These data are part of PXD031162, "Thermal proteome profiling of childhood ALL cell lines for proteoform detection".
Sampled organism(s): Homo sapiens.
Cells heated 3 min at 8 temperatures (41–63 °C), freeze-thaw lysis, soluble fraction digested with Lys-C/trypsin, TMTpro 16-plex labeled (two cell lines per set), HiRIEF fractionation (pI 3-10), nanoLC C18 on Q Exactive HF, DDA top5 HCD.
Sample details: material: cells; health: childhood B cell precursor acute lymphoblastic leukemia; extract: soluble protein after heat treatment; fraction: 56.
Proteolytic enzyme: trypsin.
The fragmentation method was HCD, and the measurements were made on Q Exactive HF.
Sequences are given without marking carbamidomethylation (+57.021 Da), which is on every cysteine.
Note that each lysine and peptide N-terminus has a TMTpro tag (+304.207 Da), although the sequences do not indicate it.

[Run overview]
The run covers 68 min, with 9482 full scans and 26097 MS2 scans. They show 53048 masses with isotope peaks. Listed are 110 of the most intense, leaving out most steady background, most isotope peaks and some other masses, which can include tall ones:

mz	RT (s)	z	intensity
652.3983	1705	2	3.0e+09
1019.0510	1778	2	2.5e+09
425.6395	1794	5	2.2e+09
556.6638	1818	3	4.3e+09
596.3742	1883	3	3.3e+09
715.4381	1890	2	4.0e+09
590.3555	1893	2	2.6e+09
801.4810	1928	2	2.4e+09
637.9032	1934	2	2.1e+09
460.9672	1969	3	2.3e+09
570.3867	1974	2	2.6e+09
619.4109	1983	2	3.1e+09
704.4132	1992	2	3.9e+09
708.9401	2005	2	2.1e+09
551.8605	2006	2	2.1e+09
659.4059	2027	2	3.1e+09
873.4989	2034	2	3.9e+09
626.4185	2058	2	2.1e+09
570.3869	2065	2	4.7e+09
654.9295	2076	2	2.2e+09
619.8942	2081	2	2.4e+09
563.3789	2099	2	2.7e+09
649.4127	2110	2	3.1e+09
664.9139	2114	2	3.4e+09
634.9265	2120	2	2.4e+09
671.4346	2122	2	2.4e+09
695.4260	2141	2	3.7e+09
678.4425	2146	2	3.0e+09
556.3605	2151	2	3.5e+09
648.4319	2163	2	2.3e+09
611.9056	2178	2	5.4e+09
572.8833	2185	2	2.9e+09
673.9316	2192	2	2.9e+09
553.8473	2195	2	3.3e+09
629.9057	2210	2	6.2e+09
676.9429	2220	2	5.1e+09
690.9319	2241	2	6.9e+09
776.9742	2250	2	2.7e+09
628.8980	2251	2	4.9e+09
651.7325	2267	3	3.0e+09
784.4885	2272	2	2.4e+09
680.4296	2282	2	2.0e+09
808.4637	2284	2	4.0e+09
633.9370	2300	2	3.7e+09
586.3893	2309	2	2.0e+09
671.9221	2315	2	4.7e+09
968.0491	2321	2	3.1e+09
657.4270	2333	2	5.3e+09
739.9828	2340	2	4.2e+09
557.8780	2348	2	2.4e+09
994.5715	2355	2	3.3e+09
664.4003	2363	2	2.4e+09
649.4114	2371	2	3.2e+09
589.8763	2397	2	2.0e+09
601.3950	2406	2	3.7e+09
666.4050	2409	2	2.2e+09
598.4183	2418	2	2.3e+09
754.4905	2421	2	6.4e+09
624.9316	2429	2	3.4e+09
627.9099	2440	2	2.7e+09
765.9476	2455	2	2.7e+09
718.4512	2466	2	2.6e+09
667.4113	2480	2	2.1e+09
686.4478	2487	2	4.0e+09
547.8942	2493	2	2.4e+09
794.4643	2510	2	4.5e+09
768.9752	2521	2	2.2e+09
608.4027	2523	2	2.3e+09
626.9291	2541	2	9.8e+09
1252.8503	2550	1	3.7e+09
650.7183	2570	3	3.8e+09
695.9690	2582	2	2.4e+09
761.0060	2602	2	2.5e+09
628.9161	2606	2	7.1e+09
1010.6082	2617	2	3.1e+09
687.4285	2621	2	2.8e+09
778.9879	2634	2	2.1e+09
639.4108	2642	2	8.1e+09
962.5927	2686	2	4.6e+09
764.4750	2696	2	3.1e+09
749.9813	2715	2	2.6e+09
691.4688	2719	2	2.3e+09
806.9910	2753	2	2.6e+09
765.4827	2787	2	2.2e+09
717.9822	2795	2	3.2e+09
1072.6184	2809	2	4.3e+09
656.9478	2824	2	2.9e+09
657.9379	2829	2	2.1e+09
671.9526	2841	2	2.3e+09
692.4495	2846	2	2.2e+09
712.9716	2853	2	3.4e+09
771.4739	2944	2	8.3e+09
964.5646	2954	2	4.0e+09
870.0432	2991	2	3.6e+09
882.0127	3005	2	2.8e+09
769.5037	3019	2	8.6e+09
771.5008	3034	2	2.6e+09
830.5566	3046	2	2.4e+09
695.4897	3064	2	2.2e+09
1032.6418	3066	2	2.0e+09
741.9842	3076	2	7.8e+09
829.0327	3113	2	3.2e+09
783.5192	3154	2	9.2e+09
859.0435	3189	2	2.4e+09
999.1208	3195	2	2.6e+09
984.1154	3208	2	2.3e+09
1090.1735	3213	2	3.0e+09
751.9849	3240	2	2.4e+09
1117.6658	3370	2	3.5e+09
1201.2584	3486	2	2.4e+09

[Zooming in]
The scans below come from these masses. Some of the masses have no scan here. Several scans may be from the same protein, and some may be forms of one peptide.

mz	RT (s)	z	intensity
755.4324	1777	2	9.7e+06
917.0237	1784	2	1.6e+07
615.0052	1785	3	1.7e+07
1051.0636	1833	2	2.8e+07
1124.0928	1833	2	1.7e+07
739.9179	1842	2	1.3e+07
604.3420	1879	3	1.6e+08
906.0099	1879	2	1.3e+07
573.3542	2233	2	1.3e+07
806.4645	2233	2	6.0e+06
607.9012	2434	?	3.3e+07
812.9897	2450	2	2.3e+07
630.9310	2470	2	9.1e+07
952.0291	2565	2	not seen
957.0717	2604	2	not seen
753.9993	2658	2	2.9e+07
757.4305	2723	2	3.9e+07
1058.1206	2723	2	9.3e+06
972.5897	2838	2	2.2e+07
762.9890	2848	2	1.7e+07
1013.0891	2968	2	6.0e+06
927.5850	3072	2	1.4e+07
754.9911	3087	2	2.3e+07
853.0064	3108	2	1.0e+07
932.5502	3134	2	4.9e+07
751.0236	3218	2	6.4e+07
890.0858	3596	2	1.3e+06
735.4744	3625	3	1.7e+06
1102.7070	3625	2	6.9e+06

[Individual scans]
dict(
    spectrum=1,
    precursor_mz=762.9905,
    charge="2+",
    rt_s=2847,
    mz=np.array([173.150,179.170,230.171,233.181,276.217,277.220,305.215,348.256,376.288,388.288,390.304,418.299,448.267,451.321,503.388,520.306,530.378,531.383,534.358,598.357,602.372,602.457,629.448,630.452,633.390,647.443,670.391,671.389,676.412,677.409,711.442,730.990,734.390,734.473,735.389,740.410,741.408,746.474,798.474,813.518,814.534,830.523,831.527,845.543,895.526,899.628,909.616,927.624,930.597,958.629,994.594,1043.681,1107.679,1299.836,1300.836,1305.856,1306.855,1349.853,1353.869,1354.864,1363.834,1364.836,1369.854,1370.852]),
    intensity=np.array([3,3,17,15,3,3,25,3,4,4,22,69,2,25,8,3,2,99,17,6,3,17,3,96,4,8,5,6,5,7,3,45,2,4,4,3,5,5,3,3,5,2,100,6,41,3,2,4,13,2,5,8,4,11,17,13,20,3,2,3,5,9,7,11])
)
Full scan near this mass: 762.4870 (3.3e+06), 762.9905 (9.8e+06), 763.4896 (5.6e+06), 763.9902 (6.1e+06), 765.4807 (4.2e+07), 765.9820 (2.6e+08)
Assignments:
305.215 whole tag
390.304 a(1)
418.299 b(1)
448.267 y(5)(2+)
451.321 y(1)
503.388 a(2)
531.383 b(2)
534.358 y(2)-CH4SO
598.357 y(2)
602.457 a(3)
630.452 b(3)
647.443 y(3)-CH4SO
711.442 y(3)
730.990 parent-CH4SO(2+)
734.473 y(4)-CH4SO
798.474 y(4)
814.534 b(5)
831.527 y(5)-CH4SO
895.526 y(5)
899.628 a(6)
909.616 b(6)-H2O
927.624 b(6)
930.597 y(6)-CH4SO
994.594 y(6)
1043.681 y(7)-CH4SO
1107.679 y(7)
Match: LLVPSLM[+15.9949]K
Assignment confidence: 0.99
From: Ubiquitin conjugation factor E4 B (UBE4B, O95155)

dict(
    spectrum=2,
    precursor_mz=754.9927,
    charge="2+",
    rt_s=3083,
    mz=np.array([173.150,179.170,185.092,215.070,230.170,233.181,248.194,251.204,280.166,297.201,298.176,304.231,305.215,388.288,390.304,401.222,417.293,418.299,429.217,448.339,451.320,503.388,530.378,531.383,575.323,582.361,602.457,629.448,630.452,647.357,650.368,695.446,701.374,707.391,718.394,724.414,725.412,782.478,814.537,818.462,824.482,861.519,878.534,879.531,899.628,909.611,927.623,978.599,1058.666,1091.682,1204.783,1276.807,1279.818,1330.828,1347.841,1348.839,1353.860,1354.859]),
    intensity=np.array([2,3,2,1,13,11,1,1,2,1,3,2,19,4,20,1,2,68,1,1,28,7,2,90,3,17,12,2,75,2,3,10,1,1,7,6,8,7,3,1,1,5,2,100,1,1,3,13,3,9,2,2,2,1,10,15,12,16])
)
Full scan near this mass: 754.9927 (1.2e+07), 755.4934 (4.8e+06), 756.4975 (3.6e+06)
Relative to scan 1, the neutral mass is about 16.00 Da lighter. Shared peaks include scan 1's b(1), b(2), b(3), b(5), b(6) and y(1). Shifted by that mass: that scan's y(2) to 582.361, y(3) to 695.446, y(4) to 782.478, y(5) to 879.531, y(6) to 978.599.
Assignments:
185.092 int. PS
280.166 int. PSL-H2O
298.176 int. PSL
305.215 whole tag
390.304 a(1)
418.299 b(1)
429.217 int. PSLM
451.320 y(1)
503.388 a(2)
531.383 b(2)
582.361 y(2)
602.457 a(3)
630.452 b(3)
695.446 y(3)
782.478 y(4)
814.537 b(5)
861.519 y(5)-H2O
879.531 y(5)
899.628 a(6)
909.611 b(6)-H2O
927.623 b(6)
978.599 y(6)
1058.666 b(7)
1091.682 y(7)
Match: LLVPSLMK
Assignment confidence: 0.99
From: Ubiquitin conjugation factor E4 B (UBE4B, O95155)

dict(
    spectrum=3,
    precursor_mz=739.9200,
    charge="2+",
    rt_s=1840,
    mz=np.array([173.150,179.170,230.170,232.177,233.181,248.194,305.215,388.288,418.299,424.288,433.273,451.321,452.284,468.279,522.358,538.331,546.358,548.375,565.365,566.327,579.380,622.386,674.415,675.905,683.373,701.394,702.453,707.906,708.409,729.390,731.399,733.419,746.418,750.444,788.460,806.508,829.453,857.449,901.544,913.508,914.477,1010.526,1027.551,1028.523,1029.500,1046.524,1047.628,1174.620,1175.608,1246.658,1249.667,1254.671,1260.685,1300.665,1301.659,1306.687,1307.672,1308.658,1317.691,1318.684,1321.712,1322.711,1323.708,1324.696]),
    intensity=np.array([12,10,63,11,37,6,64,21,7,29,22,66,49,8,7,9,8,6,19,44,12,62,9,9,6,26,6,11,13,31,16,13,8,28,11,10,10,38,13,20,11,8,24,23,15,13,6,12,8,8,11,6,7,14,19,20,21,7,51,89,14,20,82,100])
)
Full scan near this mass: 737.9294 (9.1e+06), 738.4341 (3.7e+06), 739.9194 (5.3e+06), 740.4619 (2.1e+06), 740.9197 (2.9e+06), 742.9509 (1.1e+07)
Assignments:
305.215 whole tag
424.288 a(1)
451.321 y(1)
452.284 b(1)
538.331 a(2)
565.365 y(2)
566.327 b(2)
622.386 y(3)
701.394 a(3)
729.390 b(3)
731.399 parent-NH3(2+)
733.419 y(4)-NH3
750.444 y(4)
829.453 a(4)
857.449 b(4)
913.508 y(5)
914.477 b(5)
1010.526 y(6)-NH3
1027.551 y(6)
1028.523 b(6)
Match: FNYQGNK
Assignment confidence: 0.99
From: DmX-like protein 1 (DMXL1, Q9Y485)

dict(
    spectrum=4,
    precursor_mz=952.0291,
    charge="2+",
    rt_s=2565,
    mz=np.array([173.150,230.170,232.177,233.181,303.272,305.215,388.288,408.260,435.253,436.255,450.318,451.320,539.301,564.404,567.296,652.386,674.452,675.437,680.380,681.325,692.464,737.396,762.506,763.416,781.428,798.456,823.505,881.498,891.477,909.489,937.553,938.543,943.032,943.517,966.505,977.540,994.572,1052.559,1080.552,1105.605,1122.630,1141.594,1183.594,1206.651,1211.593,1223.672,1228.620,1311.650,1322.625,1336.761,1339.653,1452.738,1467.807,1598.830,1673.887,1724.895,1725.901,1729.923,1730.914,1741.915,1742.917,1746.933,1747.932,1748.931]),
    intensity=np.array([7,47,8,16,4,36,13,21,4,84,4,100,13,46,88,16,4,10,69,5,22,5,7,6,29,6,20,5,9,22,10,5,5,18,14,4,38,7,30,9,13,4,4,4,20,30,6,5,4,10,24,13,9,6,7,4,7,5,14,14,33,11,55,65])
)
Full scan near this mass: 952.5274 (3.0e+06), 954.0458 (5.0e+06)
Assignments:
305.215 whole tag
408.260 a(1)
436.255 b(1)
451.320 y(1)
539.301 a(2)
564.404 y(2)
567.296 b(2)
652.386 a(3)
674.452 y(3)-H2O
675.437 y(3)-NH3
680.380 b(3)
692.464 y(3)
763.416 b(4)-H2O
781.428 b(4)
823.505 y(4)
881.498 a(5)
891.477 b(5)-H2O
909.489 b(5)
937.553 y(5)
943.032 parent-H2O(2+)
943.517 parent-NH3(2+)
966.505 b(6)
977.540 y(6)-NH3
994.572 y(6)
1052.559 a(7)
1080.552 b(7)
1105.605 y(7)-NH3
1122.630 y(7)
1183.594 a(8)
1206.651 y(8)-NH3
1211.593 b(8)
1223.672 y(8)
1311.650 a(9)
1322.625 b(9)-NH3
1336.761 y(9)
1339.653 b(9)
1452.738 b(10)
1467.807 y(10)
Match: MMITQGNMQLK
Assignment confidence: 0.99
From: LYR motif-containing protein 2 (LYRM2, Q9NU23)

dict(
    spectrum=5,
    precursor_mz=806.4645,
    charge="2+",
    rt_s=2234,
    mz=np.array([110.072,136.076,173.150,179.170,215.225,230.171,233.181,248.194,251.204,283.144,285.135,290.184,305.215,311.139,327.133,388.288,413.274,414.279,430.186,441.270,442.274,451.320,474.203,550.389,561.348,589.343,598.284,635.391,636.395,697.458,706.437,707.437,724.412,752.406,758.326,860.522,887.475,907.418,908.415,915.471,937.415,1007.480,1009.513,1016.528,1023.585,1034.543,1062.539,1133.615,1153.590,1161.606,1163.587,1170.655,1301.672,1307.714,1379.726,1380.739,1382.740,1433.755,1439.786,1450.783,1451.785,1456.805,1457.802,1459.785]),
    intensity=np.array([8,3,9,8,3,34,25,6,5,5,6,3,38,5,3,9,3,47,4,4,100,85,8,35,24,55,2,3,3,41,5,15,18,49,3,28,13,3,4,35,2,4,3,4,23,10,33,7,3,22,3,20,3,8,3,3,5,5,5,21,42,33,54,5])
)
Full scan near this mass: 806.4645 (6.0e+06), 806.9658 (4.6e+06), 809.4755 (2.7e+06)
Assignments:
110.072 imm H
136.076 imm Y
283.144 int. FY-CO
305.215 whole tag
311.139 int. FY
327.133 int. YY
414.279 a(1)
442.274 b(1)
451.320 y(1)
474.203 int. FYY
550.389 y(2)
561.348 a(2)
589.343 b(2)
697.458 y(3)
724.412 a(3)
752.406 b(3)
860.522 y(4)
887.475 a(4)
915.471 b(4)
1023.585 y(5)
1034.543 a(5)
1062.539 b(5)
1133.615 a(6)
1161.606 b(6)
1170.655 y(6)
Match: HFYYFVK
Assignment confidence: 0.99
From: MOB kinase activator 3A (MOB3A, Q96BX8)

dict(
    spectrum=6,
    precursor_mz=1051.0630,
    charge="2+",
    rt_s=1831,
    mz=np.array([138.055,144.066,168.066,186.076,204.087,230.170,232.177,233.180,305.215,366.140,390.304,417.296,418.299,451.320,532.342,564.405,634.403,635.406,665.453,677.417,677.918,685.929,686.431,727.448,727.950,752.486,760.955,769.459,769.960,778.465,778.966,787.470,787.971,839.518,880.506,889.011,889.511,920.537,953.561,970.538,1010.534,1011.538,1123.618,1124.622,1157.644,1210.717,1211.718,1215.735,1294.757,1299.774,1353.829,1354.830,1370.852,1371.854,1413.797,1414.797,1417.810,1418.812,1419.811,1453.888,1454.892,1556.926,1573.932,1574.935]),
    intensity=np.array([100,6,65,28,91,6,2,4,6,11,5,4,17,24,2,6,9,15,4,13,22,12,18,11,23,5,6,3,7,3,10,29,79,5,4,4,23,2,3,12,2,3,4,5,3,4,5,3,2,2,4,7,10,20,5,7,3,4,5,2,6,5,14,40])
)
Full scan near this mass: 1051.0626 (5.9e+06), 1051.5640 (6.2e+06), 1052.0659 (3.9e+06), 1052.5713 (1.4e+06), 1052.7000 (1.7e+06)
Assignments:
138.055 ox HexNAc fragment
144.066 ox HexNAc fragment
168.066 ox HexNAc-2H2O
186.076 ox HexNAc-H2O
204.087 ox HexNAc
305.215 whole tag
366.140 ox HexHexNAc
390.304 a(1)
418.299 b(1)
451.320 y(1)
532.342 b(2)
564.405 y(2)
665.453 y(3)
685.929 Y0(2+)
686.431 Y0(2+) 13C
752.486 y(4)
787.470 Y1(2+)
839.518 y(5)
889.011 Y2(2+)
920.537 b(6)
953.561 y(6)
1370.852 Y0
1573.932 Y1
Match: LN[+730.2644]SSTIK
Assignment confidence: 0.90
From: Lysosome-associated membrane glycoprotein 2 (LAMP2, P13473)

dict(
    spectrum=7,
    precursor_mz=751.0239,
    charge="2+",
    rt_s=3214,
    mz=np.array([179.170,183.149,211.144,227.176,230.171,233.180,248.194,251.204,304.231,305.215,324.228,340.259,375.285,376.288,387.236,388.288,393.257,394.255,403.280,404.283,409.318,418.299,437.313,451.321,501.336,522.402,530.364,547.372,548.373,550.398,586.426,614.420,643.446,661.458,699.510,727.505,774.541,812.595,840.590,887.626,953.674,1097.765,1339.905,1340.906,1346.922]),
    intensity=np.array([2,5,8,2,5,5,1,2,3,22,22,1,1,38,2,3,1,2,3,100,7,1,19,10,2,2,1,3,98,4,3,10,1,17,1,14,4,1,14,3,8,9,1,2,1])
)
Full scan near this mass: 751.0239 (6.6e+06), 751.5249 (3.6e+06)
Assignments:
183.149 int. PI-CO
211.144 int. PI
227.176 int. IL
305.215 whole tag
324.228 int. PIL
340.259 int. ILI
376.288 a(1)
404.283 b(1)
437.313 int. PILI
451.321 y(1)
501.336 b(2)
530.364 y(2)-H2O
548.373 y(2)
550.398 int. PILII
586.426 a(3)
614.420 b(3)
643.446 y(3)-H2O
661.458 y(3)
699.510 a(4)
727.505 b(4)
774.541 y(4)
812.595 a(5)
840.590 b(5)
887.626 y(5)
953.674 b(6)
1097.765 y(7)
Match: VPILIIPK
Assignment confidence: 0.99
From: Transcription factor HIVEP2 (HIVEP2, P31629)

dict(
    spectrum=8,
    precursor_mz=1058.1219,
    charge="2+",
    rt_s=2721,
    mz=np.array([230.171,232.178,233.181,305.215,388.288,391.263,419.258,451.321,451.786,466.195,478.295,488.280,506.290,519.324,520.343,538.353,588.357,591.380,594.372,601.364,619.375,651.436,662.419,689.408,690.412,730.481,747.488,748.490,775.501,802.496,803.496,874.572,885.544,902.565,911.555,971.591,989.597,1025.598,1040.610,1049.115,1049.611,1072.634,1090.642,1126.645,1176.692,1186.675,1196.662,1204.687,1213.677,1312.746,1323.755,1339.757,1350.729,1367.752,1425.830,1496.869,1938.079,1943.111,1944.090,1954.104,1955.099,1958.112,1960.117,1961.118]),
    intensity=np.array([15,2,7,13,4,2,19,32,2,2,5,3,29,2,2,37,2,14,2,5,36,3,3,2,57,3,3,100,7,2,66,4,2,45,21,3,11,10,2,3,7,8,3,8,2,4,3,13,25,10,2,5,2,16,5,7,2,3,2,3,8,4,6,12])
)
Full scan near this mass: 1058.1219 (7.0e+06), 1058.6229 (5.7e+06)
Assignments:
305.215 whole tag
391.263 a(1)
419.258 b(1)
451.321 y(1)
466.195 int. STNY
478.295 a(2)
488.280 b(2)-H2O
506.290 b(2)
520.343 y(2)-H2O
538.353 y(2)
591.380 a(3)
601.364 b(3)-H2O
619.375 b(3)
651.436 y(3)
662.419 a(4)
690.412 b(4)
730.481 y(4)-H2O
748.490 y(4)
775.501 a(5)
803.496 b(5)
874.572 a(6)
885.544 b(6)-NH3
902.565 b(6)
911.555 y(5)
971.591 b(7)-H2O
989.597 b(7)
1025.598 y(6)
1049.115 parent-H2O(2+)
1049.611 parent-NH3(2+)
1072.634 b(8)-H2O
1090.642 b(8)
1126.645 y(7)
1176.692 a(9)
1186.675 b(9)-H2O
1204.687 b(9)
1213.677 y(8)
1312.746 y(9)
1339.757 a(10)
1350.729 b(10)-NH3
1367.752 b(10)
1425.830 y(10)
1496.869 y(11)
Match: NSIALVSTNYPLSK
Assignment confidence: 0.99
From: Spindle and kinetochore-associated protein 3 (SKA3, Q8IX90)

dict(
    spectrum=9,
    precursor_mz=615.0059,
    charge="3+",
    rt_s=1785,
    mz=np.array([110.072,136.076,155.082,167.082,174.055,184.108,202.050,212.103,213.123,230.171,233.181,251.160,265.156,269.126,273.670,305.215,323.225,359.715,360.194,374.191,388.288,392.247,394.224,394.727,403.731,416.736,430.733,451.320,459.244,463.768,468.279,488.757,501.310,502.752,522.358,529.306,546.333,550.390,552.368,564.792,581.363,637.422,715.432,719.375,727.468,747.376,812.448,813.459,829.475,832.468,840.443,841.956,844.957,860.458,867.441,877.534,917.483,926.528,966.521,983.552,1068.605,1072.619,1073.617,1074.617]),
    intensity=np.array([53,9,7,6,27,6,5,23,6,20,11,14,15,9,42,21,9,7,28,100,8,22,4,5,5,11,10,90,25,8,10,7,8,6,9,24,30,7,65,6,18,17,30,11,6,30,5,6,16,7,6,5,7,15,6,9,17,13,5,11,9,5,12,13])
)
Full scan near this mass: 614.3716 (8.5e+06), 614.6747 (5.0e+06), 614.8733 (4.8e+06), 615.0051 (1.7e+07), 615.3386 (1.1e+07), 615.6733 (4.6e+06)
Assignments:
110.072 imm H
136.076 imm Y
155.082 int. GP
184.108 int. PN-CO
212.103 int. PN
265.156 b(2)(2+)
269.126 int. GPN
305.215 whole tag
374.191 b(3)(2+)
392.247 b(1)
430.733 b(4)(2+)
451.320 y(1)
459.244 b(5)(2+)
463.768 y(5)(2+)
501.310 a(2)
529.306 b(2)
552.368 y(2)
564.792 b(7)(2+)
715.432 y(3)
719.375 a(3)
747.376 b(3)
812.448 y(4)-NH3
829.475 y(4)
832.468 a(4)
860.458 b(4)
917.483 b(5)
926.528 y(5)
966.521 y(6)-NH3
983.552 y(6)
Match: SHW[+31.9898]LGPNYTK
Assignment confidence: 0.90
From: AMP deaminase 2 (AMPD2, Q01433)

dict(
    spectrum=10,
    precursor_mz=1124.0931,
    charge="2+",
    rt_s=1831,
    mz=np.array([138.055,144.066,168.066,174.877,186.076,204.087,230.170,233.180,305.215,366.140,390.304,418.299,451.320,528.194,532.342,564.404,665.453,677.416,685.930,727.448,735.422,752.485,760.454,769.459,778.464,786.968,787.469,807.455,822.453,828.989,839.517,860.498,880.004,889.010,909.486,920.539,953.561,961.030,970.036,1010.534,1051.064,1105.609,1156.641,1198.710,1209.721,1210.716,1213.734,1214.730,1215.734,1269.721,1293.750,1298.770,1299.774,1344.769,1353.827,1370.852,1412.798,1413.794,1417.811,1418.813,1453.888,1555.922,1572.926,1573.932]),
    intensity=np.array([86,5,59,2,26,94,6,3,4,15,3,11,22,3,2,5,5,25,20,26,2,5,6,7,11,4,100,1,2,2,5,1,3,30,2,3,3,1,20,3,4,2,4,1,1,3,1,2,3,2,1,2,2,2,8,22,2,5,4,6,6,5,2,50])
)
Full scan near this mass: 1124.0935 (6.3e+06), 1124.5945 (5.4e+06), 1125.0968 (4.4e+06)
Assignments:
138.055 ox HexNAc fragment
144.066 ox HexNAc fragment
168.066 ox HexNAc-2H2O
186.076 ox HexNAc-H2O
204.087 ox HexNAc
305.215 whole tag
366.140 ox HexHexNAc
390.304 a(1)
418.299 b(1)
451.320 y(1)
528.194 ox Hex2HexNAc
532.342 b(2)
564.404 y(2)
665.453 y(3)
685.930 Y0(2+)
752.485 y(4)
787.469 Y1(2+)
807.455 b(5)
839.517 y(5)
860.498 Y1+Fuc(2+)
889.010 Y2(2+)
920.539 b(6)
953.561 y(6)
970.036 Y3(2+)
1051.064 Y4(2+)
1370.852 Y0
1573.932 Y1
Match: LNSSTIK plus an N-glycan near 876 Da; its composition is open
Assignment confidence: 0.90
From: Lysosome-associated membrane glycoprotein 2 (LAMP2, P13473)

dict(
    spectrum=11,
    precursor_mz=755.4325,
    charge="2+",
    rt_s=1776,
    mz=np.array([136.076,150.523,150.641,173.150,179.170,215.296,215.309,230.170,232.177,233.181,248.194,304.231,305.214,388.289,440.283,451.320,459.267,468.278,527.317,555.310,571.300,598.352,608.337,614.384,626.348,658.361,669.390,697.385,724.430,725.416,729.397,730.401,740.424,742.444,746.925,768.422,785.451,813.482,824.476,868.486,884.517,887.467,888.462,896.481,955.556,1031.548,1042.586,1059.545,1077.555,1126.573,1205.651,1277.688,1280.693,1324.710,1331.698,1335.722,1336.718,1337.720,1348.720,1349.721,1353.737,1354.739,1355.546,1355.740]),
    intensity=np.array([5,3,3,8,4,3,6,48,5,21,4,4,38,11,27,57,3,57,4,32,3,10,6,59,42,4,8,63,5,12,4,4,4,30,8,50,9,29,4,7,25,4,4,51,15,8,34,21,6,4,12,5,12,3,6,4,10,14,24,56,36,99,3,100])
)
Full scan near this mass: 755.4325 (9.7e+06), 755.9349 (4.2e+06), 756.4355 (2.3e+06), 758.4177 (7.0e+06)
Assignments:
136.076 imm Y
305.214 whole tag
440.283 a(1)
451.320 y(1)
468.278 b(1)
527.317 a(2)
555.310 b(2)
598.352 a(3)
608.337 b(3)-H2O
614.384 y(2)
626.348 b(3)
669.390 a(4)
697.385 b(4)
724.430 y(3)-H2O
725.416 y(3)-NH3
740.424 a(5)
742.444 y(3)
746.925 parent-NH3(2+)
768.422 b(5)
813.482 y(4)
868.486 a(6)
884.517 y(5)
896.481 b(6)
955.556 y(6)
1031.548 a(7)
1042.586 y(7)
1059.545 b(7)
Match: YSAAAQYK
Assignment confidence: 0.99
From: Ribonuclease K6 (RNASE6, Q93091)

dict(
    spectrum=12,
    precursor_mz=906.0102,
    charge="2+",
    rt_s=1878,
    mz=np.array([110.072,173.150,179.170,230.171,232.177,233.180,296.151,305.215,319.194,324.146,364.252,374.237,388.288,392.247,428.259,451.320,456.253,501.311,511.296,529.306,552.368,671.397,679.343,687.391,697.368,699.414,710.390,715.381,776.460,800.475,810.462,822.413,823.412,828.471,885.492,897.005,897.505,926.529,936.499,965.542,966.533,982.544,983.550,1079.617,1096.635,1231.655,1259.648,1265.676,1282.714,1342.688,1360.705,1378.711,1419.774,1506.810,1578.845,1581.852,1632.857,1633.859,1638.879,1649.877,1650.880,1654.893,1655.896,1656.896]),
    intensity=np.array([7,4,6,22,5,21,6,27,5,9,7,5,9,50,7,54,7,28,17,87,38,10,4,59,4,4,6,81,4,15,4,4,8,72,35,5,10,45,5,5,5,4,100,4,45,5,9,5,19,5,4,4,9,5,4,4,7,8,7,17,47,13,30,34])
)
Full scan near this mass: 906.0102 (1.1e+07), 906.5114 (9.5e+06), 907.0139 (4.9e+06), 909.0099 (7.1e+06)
Relative to scan 9, the neutral mass is about 31.99 Da lighter. The peaks in common include scan 9's b(1), b(2), y(1), y(2), y(5) and y(6). Moved by the same mass: scan 9's b(3) to 715.381, b(4) to 828.471, b(5) to 885.492.
Assignments:
110.072 imm H
296.151 int. HW-CO
305.215 whole tag
324.146 int. HW
364.252 a(1)
392.247 b(1)
451.320 y(1)
501.311 a(2)
511.296 b(2)-H2O
529.306 b(2)
552.368 y(2)
687.391 a(3)
710.390 y(9)(2+)
715.381 b(3)
800.475 a(4)
810.462 b(4)-H2O
828.471 b(4)
885.492 b(5)
897.005 parent-H2O(2+)
897.505 parent-NH3(2+)
926.529 y(5)
965.542 y(6)-H2O
982.544 b(6)
983.550 y(6)
1079.617 y(7)-NH3
1096.635 y(7)
1231.655 a(8)
1259.648 b(8)
1265.676 y(8)-NH3
1282.714 y(8)
1342.688 b(9)-H2O
1360.705 b(9)
1419.774 y(9)
Match: SHWLGPNYTK
Assignment confidence: 0.99
From: AMP deaminase 2 (AMPD2, Q01433)

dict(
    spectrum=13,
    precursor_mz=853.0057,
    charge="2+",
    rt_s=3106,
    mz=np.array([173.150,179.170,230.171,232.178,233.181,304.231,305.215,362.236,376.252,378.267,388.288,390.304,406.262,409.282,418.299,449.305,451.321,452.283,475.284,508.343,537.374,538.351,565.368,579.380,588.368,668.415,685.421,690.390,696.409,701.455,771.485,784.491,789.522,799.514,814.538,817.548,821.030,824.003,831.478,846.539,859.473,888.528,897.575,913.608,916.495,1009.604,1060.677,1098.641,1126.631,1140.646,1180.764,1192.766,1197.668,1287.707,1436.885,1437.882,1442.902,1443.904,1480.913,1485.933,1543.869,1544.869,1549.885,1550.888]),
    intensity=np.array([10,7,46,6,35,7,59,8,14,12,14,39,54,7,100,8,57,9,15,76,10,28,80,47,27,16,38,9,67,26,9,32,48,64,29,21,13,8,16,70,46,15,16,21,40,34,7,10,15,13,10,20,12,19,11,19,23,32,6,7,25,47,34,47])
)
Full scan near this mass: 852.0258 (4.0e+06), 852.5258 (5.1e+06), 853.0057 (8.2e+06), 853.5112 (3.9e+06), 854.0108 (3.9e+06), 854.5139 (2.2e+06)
Assignments:
305.215 whole tag
390.304 a(1)
418.299 b(1)
451.321 y(1)
508.343 y(2)
537.374 a(2)
565.368 b(2)
579.380 y(3)
668.415 a(3)
696.409 b(3)
789.522 y(5)
831.478 a(4)
846.539 y(6)
859.473 b(4)
916.495 b(5)
1009.604 y(7)
1098.641 a(7)
1126.631 b(7)
1140.646 y(8)
1197.668 b(8)
1287.707 y(9)
Match: LFMYGPLAGK
Assignment confidence: 0.99
From: DmX-like protein 1 (DMXL1, Q9Y485)

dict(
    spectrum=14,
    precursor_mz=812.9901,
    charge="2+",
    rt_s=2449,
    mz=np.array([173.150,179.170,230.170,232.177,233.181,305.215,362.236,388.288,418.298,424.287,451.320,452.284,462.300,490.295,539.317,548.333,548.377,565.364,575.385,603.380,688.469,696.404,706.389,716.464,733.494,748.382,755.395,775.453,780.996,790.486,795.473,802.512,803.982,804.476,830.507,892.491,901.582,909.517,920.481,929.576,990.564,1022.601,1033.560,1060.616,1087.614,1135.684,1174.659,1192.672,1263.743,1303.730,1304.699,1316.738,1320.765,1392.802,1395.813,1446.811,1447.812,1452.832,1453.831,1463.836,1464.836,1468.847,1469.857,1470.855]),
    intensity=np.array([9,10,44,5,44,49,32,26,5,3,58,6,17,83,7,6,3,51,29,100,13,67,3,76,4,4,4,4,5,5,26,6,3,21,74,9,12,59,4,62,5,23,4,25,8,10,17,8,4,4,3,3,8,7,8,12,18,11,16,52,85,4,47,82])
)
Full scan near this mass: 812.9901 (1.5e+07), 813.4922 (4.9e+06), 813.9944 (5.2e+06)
Assignments:
305.215 whole tag
362.236 b(1)
451.320 y(1)
462.300 a(2)
490.295 b(2)
548.333 y(2)-NH3
565.364 y(2)
575.385 a(3)
603.380 b(3)
688.469 a(4)
696.404 y(3)
716.464 b(4)
795.473 y(4)
802.512 a(5)
803.982 parent-H2O(2+)
804.476 parent-NH3(2+)
830.507 b(5)
892.491 y(5)-NH3
901.582 a(6)
909.517 y(5)
929.576 b(6)
1022.601 y(6)
1060.616 b(7)
1135.684 y(7)
1174.659 b(8)
1263.743 y(8)
Match: GQLINVMNK
Assignment confidence: 0.99
From: Intersectin-2 (ITSN2, Q9NZM3)

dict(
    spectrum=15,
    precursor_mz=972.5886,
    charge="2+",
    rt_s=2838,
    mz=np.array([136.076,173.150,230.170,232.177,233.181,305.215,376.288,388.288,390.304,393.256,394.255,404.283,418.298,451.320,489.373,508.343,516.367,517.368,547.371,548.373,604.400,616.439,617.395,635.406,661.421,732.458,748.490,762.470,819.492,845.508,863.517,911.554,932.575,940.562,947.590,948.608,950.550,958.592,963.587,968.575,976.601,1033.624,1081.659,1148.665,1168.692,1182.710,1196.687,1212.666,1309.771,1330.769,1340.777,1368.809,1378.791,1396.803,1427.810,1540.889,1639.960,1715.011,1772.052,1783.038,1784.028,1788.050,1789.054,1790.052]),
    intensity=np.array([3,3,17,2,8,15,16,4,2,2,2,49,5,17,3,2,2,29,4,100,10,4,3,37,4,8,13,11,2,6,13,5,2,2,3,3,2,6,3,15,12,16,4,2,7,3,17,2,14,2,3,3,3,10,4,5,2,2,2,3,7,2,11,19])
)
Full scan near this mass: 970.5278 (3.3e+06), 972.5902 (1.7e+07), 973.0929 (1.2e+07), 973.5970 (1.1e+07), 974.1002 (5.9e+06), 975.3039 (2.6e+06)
Assignments:
136.076 imm Y
305.215 whole tag
376.288 a(1)
404.283 b(1)
451.320 y(1)
489.373 a(2)
517.368 b(2)
548.373 y(2)
604.400 b(3)
617.395 y(3)-H2O
635.406 y(3)
661.421 b(4)
748.490 y(4)
762.470 b(5)
845.508 b(6)-H2O
863.517 b(6)
911.554 y(5)
948.608 a(7)
958.592 b(7)-H2O
963.587 parent-H2O(2+)
968.575 y(6)
976.601 b(7)
1033.624 b(8)
1081.659 y(7)
1168.692 a(9)
1182.710 y(8)
1196.687 b(9)
1309.771 b(10)
1340.777 y(10)
1368.809 a(11)
1378.791 b(11)-H2O
1396.803 b(11)
1427.810 y(11)
1540.889 y(12)
Match: VISGTTLGYLSPK
Assignment confidence: 0.99
From: Double-stranded RNA-binding protein Staufen homolog 2 (STAU2, Q9NUL3)

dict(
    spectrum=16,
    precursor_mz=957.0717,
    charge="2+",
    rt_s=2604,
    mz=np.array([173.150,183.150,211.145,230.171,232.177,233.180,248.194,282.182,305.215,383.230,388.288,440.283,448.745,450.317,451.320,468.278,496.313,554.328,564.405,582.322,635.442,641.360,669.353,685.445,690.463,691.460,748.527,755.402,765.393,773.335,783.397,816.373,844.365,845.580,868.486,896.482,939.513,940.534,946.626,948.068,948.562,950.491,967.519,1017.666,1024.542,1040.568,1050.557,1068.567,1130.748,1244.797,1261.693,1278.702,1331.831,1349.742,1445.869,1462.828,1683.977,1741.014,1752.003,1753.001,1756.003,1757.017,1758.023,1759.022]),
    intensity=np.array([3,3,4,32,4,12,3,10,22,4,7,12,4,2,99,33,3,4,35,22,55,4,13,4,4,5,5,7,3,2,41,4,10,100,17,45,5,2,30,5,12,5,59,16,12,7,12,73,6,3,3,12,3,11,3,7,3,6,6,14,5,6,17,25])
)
Assignments:
183.150 int. PI-CO
211.145 int. PI
282.182 int. PIA
305.215 whole tag
383.230 int. LATP
440.283 a(1)
451.320 y(1)
468.278 b(1)
554.328 a(2)
564.405 y(2)
582.322 b(2)
635.442 y(3)
641.360 a(3)
669.353 b(3)
748.527 y(4)
755.402 a(4)
765.393 b(4)-H2O
783.397 b(4)
845.580 y(5)
868.486 a(5)
896.482 b(5)
946.626 y(6)
948.068 parent-H2O(2+)
948.562 parent-NH3(2+)
950.491 b(6)-NH3
967.519 b(6)
1017.666 y(7)
1040.568 a(7)
1050.557 b(7)-H2O
1068.567 b(7)
1130.748 y(8)
1244.797 y(9)
1278.702 b(9)
1331.831 y(10)
1349.742 b(10)
1445.869 y(11)
1462.828 b(11)
Match: YNSNLATPIAIK
Assignment confidence: 0.99
From: Spindle and kinetochore-associated protein 3 (SKA3, Q8IX90)

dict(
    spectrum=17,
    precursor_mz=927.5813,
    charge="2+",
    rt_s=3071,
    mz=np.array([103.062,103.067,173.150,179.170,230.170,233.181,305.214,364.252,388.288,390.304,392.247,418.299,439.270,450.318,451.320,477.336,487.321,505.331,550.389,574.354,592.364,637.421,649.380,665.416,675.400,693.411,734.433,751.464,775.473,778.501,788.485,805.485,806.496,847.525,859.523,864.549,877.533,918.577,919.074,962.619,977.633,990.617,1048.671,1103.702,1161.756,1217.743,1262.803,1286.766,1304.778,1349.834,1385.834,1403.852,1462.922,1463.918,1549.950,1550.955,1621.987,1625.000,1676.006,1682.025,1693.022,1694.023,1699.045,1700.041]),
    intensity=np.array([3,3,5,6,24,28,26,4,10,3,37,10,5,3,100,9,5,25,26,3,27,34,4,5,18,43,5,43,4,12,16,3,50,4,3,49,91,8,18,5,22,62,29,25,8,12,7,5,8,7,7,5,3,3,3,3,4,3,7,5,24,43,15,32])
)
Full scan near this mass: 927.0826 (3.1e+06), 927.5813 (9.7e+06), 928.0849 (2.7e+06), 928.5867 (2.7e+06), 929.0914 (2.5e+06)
Assignments:
305.214 whole tag
364.252 a(1)
392.247 b(1)
451.320 y(1)
477.336 a(2)
487.321 b(2)-H2O
505.331 b(2)
550.389 y(2)
574.354 b(3)-H2O
592.364 b(3)
637.421 y(3)
665.416 a(4)
675.400 b(4)-H2O
693.411 b(4)
734.433 y(4)-NH3
751.464 y(4)
778.501 a(5)
788.485 b(5)-H2O
806.496 b(5)
847.525 y(5)-NH3
859.523 b(6)-H2O
864.549 y(5)
877.533 b(6)
918.577 parent-H2O(2+)
919.074 parent-NH3(2+)
962.619 a(7)
977.633 y(6)
990.617 b(7)
1048.671 y(7)
1103.702 b(8)
1161.756 y(8)
1217.743 b(9)
1262.803 y(9)
1286.766 b(10)-H2O
1304.778 b(10)
1349.834 y(10)
1385.834 b(11)-H2O
1403.852 b(11)
1462.922 y(11)
1463.918 y(11) 13C
Match: SLSTIAILNSVK
Assignment confidence: 0.99
From: Condensin-2 complex subunit D3 (NCAPD3, P42695)

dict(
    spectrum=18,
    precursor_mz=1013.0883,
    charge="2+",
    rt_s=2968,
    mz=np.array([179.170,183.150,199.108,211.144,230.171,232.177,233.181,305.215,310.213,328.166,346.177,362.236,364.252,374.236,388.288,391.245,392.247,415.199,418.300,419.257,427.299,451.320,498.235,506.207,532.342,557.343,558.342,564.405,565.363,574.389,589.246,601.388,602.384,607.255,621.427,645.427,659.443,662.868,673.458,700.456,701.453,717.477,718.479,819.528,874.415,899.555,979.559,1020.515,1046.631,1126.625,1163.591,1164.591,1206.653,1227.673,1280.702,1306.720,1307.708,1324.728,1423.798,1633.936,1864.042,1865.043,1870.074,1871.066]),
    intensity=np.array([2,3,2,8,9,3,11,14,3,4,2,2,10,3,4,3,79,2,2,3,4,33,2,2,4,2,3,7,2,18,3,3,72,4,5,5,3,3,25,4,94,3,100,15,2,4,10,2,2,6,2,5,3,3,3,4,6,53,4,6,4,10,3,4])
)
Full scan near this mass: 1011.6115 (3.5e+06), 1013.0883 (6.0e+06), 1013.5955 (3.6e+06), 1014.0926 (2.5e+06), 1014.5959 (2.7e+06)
Assignments:
183.150 int. PL-CO
199.108 int. PT
211.144 int. PL
305.215 whole tag
310.213 int. PLV
328.166 int. PTF-H2O
346.177 int. PTF
364.252 a(1)
392.247 b(1)
451.320 y(1)
506.207 int. PTFC
564.405 y(2)
574.389 a(3)
602.384 b(3)
607.255 int. PTFCT
621.427 y(3)
662.868 y(9)(2+)
673.458 a(4)
701.453 b(4)
718.479 y(4)
819.528 y(5)
899.555 b(6)
979.559 y(6)
1046.631 b(7)
1126.625 y(7)
1206.653 b(8)
1227.673 y(8)
1306.720 y(9)-H2O
1307.708 b(9)
1324.728 y(9)
1423.798 y(10)
1633.936 y(12)
Match: SPLVPTFCTPGLK
Assignment confidence: 0.99
From: Spindle and kinetochore-associated protein 3 (SKA3, Q8IX90)

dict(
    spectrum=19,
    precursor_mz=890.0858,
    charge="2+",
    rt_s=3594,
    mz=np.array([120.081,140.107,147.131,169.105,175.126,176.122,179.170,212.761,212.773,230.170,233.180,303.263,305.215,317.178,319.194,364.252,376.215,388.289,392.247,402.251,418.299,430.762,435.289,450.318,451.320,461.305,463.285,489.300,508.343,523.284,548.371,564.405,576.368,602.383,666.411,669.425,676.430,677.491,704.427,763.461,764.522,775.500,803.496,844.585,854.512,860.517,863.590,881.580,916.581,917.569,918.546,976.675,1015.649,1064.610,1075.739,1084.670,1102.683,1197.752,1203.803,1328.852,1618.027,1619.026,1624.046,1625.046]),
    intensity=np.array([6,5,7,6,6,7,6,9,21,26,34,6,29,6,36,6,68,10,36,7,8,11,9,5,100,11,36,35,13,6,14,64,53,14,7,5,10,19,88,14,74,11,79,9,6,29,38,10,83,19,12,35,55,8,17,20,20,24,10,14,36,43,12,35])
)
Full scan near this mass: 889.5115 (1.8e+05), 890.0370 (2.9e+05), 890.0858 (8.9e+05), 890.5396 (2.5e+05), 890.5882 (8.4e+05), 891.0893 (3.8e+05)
Assignments:
305.215 whole tag
364.252 a(1)
392.247 b(1)
435.289 a(2)
451.320 y(1)
463.285 b(2)
548.371 a(3)
564.405 y(2)
576.368 b(3)
676.430 a(4)
677.491 y(3)
704.427 b(4)
764.522 y(4)
775.500 a(5)
803.496 b(5)
863.590 y(5)
881.580 parent-NH3(2+)
916.581 b(6)
976.675 y(6)
1015.649 b(7)
1075.739 y(7)
1084.670 b(8)-H2O
1102.683 b(8)
1197.752 b(9)-H2O
1203.803 y(8)
1328.852 b(10)
Match: SALQVLVSILK
Assignment confidence: 0.99
From: Condensin-2 complex subunit D3 (NCAPD3, P42695)

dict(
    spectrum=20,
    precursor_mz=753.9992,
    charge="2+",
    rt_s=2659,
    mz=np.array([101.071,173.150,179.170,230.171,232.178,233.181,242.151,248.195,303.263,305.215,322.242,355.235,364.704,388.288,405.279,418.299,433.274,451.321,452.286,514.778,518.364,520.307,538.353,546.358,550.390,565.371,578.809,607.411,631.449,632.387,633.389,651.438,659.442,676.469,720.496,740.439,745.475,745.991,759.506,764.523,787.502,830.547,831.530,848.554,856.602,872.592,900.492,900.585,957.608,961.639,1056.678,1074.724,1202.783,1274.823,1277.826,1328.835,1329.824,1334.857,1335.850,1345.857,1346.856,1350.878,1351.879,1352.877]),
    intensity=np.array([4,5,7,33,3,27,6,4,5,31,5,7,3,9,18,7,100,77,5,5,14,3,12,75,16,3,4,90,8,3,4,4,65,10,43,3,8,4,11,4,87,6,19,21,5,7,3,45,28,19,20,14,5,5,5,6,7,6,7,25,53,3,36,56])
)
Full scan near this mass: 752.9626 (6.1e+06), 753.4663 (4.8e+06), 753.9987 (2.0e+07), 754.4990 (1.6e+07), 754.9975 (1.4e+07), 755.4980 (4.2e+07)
Assignments:
101.071 imm Q
242.151 int. LQ
305.215 whole tag
355.235 int. LLQ
405.279 a(1)
433.274 b(1)
451.321 y(1)
518.364 a(2)
546.358 b(2)
550.390 y(2)
607.411 y(3)
631.449 a(3)
659.442 b(3)
720.496 y(4)
759.506 a(4)
787.502 b(4)
831.530 y(5)-NH3
848.554 y(5)
872.592 a(5)
900.585 b(5)
957.608 b(6)
961.639 y(6)
1056.678 b(7)
1074.724 y(7)
Match: QLLQIGVK
Assignment confidence: 0.99
From: AP-2 complex subunit alpha-1 (AP2A1, O95782)

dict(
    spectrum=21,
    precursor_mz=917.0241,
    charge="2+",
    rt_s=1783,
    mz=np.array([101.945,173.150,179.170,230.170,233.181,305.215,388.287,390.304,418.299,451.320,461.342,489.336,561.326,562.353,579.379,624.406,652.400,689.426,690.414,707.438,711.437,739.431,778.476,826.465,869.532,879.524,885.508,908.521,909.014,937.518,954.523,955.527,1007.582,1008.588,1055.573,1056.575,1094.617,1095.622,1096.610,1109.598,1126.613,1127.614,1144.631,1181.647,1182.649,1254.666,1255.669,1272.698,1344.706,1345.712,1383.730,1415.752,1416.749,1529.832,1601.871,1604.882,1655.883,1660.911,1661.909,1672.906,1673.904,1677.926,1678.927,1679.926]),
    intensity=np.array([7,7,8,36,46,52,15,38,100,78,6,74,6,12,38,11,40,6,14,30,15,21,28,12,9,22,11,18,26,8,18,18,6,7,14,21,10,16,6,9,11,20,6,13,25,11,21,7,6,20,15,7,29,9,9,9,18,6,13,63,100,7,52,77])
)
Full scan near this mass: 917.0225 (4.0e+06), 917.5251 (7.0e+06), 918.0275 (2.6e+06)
Assignments:
305.215 whole tag
390.304 a(1)
418.299 b(1)
451.320 y(1)
461.342 a(2)
489.336 b(2)
562.353 y(2)-NH3
579.379 y(2)
624.406 a(3)
652.400 b(3)
689.426 y(3)-H2O
690.414 y(3)-NH3
707.438 y(3)
711.437 a(4)
739.431 b(4)
778.476 y(4)
826.465 b(5)
879.524 y(5)
954.523 b(6)
955.527 b(6) 13C
1007.582 y(6)
1008.588 y(6) 13C
1055.573 b(7)
1094.617 y(7)
1126.613 b(8)
1181.647 y(8)
1254.666 b(9)
1344.706 y(9)
1415.752 y(10)
Match: LAYSSQTAQQK
Assignment confidence: 0.99
From: Kinesin-like protein KIF13A (KIF13A, Q9H1H9)

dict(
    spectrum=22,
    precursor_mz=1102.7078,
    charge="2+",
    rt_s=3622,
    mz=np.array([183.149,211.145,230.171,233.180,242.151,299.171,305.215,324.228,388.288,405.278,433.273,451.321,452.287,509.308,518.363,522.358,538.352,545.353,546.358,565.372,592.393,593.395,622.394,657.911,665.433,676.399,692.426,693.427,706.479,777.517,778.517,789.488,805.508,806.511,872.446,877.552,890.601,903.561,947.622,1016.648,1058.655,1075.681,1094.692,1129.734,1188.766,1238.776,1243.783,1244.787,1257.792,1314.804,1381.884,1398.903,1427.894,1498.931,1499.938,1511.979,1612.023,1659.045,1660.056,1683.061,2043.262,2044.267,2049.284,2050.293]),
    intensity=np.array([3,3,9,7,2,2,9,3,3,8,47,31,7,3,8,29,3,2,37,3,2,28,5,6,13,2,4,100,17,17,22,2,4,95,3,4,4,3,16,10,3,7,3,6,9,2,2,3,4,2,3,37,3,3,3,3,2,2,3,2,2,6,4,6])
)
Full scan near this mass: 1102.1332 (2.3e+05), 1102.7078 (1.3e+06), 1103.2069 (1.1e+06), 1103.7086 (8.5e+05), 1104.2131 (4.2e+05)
Assignments:
183.149 int. IP-CO
211.145 int. IP
242.151 int. LQ
299.171 int. LQG
305.215 whole tag
324.228 int. IPI
405.278 a(1)
433.273 b(1)
451.321 y(1)
452.287 int. PILQ
509.308 int. PILQG
518.363 a(2)
522.358 y(2)
546.358 b(2)
593.395 y(3)
622.394 int. PILQGL
665.433 a(3)
676.399 b(3)-NH3
693.427 b(3)
706.479 y(4)
777.517 y(5)
778.517 a(4)
789.488 b(4)-NH3
806.511 b(4)
890.601 y(6)
903.561 b(5)
947.622 y(7)
1016.648 b(6)
1058.655 y(8)-NH3
1075.681 y(8)
1129.734 b(7)
1188.766 y(9)
1257.792 b(8)
1314.804 b(9)
1381.884 y(11)-NH3
1398.903 y(11)
1427.894 b(10)
1498.931 b(11)
1499.938 b(11) 13C
1511.979 y(12)
1612.023 b(12)
1659.045 y(13)
1660.056 y(13) 13C
1683.061 b(13)
Match: QIFIPILQGLALAAK
Assignment confidence: 0.99
From: Ubiquitin conjugation factor E4 B (UBE4B, O95155)

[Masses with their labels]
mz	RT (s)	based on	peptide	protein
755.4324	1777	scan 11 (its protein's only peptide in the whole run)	YSAAAQYK	RNASE6 (rests on one peptide)
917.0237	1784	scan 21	LAYSSQTAQQK	KIF13A
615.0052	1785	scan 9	SHW[+31.9898]LGPNYTK	AMPD2
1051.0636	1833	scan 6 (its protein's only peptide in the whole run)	LN[+730.2644]SSTIK	LAMP2 (rests on one peptide)
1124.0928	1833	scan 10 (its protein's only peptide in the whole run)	LNSSTIK, glycosylated (about 876 Da of glycan, composition uncertain)	LAMP2 (rests on one peptide)
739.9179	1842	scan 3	FNYQGNK	DMXL1
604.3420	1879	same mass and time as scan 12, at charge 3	SHWLGPNYTK	AMPD2
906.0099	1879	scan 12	SHWLGPNYTK	AMPD2
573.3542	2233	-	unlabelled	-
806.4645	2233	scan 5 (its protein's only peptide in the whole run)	HFYYFVK	MOB3A (rests on one peptide)
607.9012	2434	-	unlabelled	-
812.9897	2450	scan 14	GQLINVMNK	ITSN2
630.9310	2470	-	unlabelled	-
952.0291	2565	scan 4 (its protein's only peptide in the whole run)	MMITQGNMQLK	LYRM2 (rests on one peptide)
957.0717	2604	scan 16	YNSNLATPIAIK	SKA3
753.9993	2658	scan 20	QLLQIGVK	AP2A1
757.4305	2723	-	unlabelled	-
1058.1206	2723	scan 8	NSIALVSTNYPLSK	SKA3
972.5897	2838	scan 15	VISGTTLGYLSPK	STAU2
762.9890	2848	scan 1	LLVPSLM[+15.9949]K	UBE4B
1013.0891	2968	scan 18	SPLVPTFCTPGLK	SKA3
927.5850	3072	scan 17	SLSTIAILNSVK	NCAPD3
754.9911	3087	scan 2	LLVPSLMK	UBE4B
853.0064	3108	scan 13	LFMYGPLAGK	DMXL1
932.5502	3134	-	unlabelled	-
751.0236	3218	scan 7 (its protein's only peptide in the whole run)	VPILIIPK	HIVEP2 (rests on one peptide)
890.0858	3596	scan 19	SALQVLVSILK	NCAPD3
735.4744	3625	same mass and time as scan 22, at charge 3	QIFIPILQGLALAAK	UBE4B
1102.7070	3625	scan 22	QIFIPILQGLALAAK	UBE4B

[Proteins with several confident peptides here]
- Scans 1, 2 and 22: 2 peptides of Ubiquitin conjugation factor E4 B (UBE4B, O95155). These scans cover residues 518-532 and 965-972 of its 1302 residues.
- Scans 3 and 13: 2 peptides of DmX-like protein 1 (DMXL1, Q9Y485). These scans cover residues 1162-1171 and 2795-2801 of its 3027 residues.
- Scans 8, 16 and 18: 3 peptides of Spindle and kinetochore-associated protein 3 (SKA3, Q8IX90). These scans cover residues 283-295, 301-314 and 378-389 of its 412 residues.
- Scans 17 and 19: 2 peptides of Condensin-2 complex subunit D3 (NCAPD3, P42695). These scans cover residues 560-570 and 1348-1359 of its 1498 residues.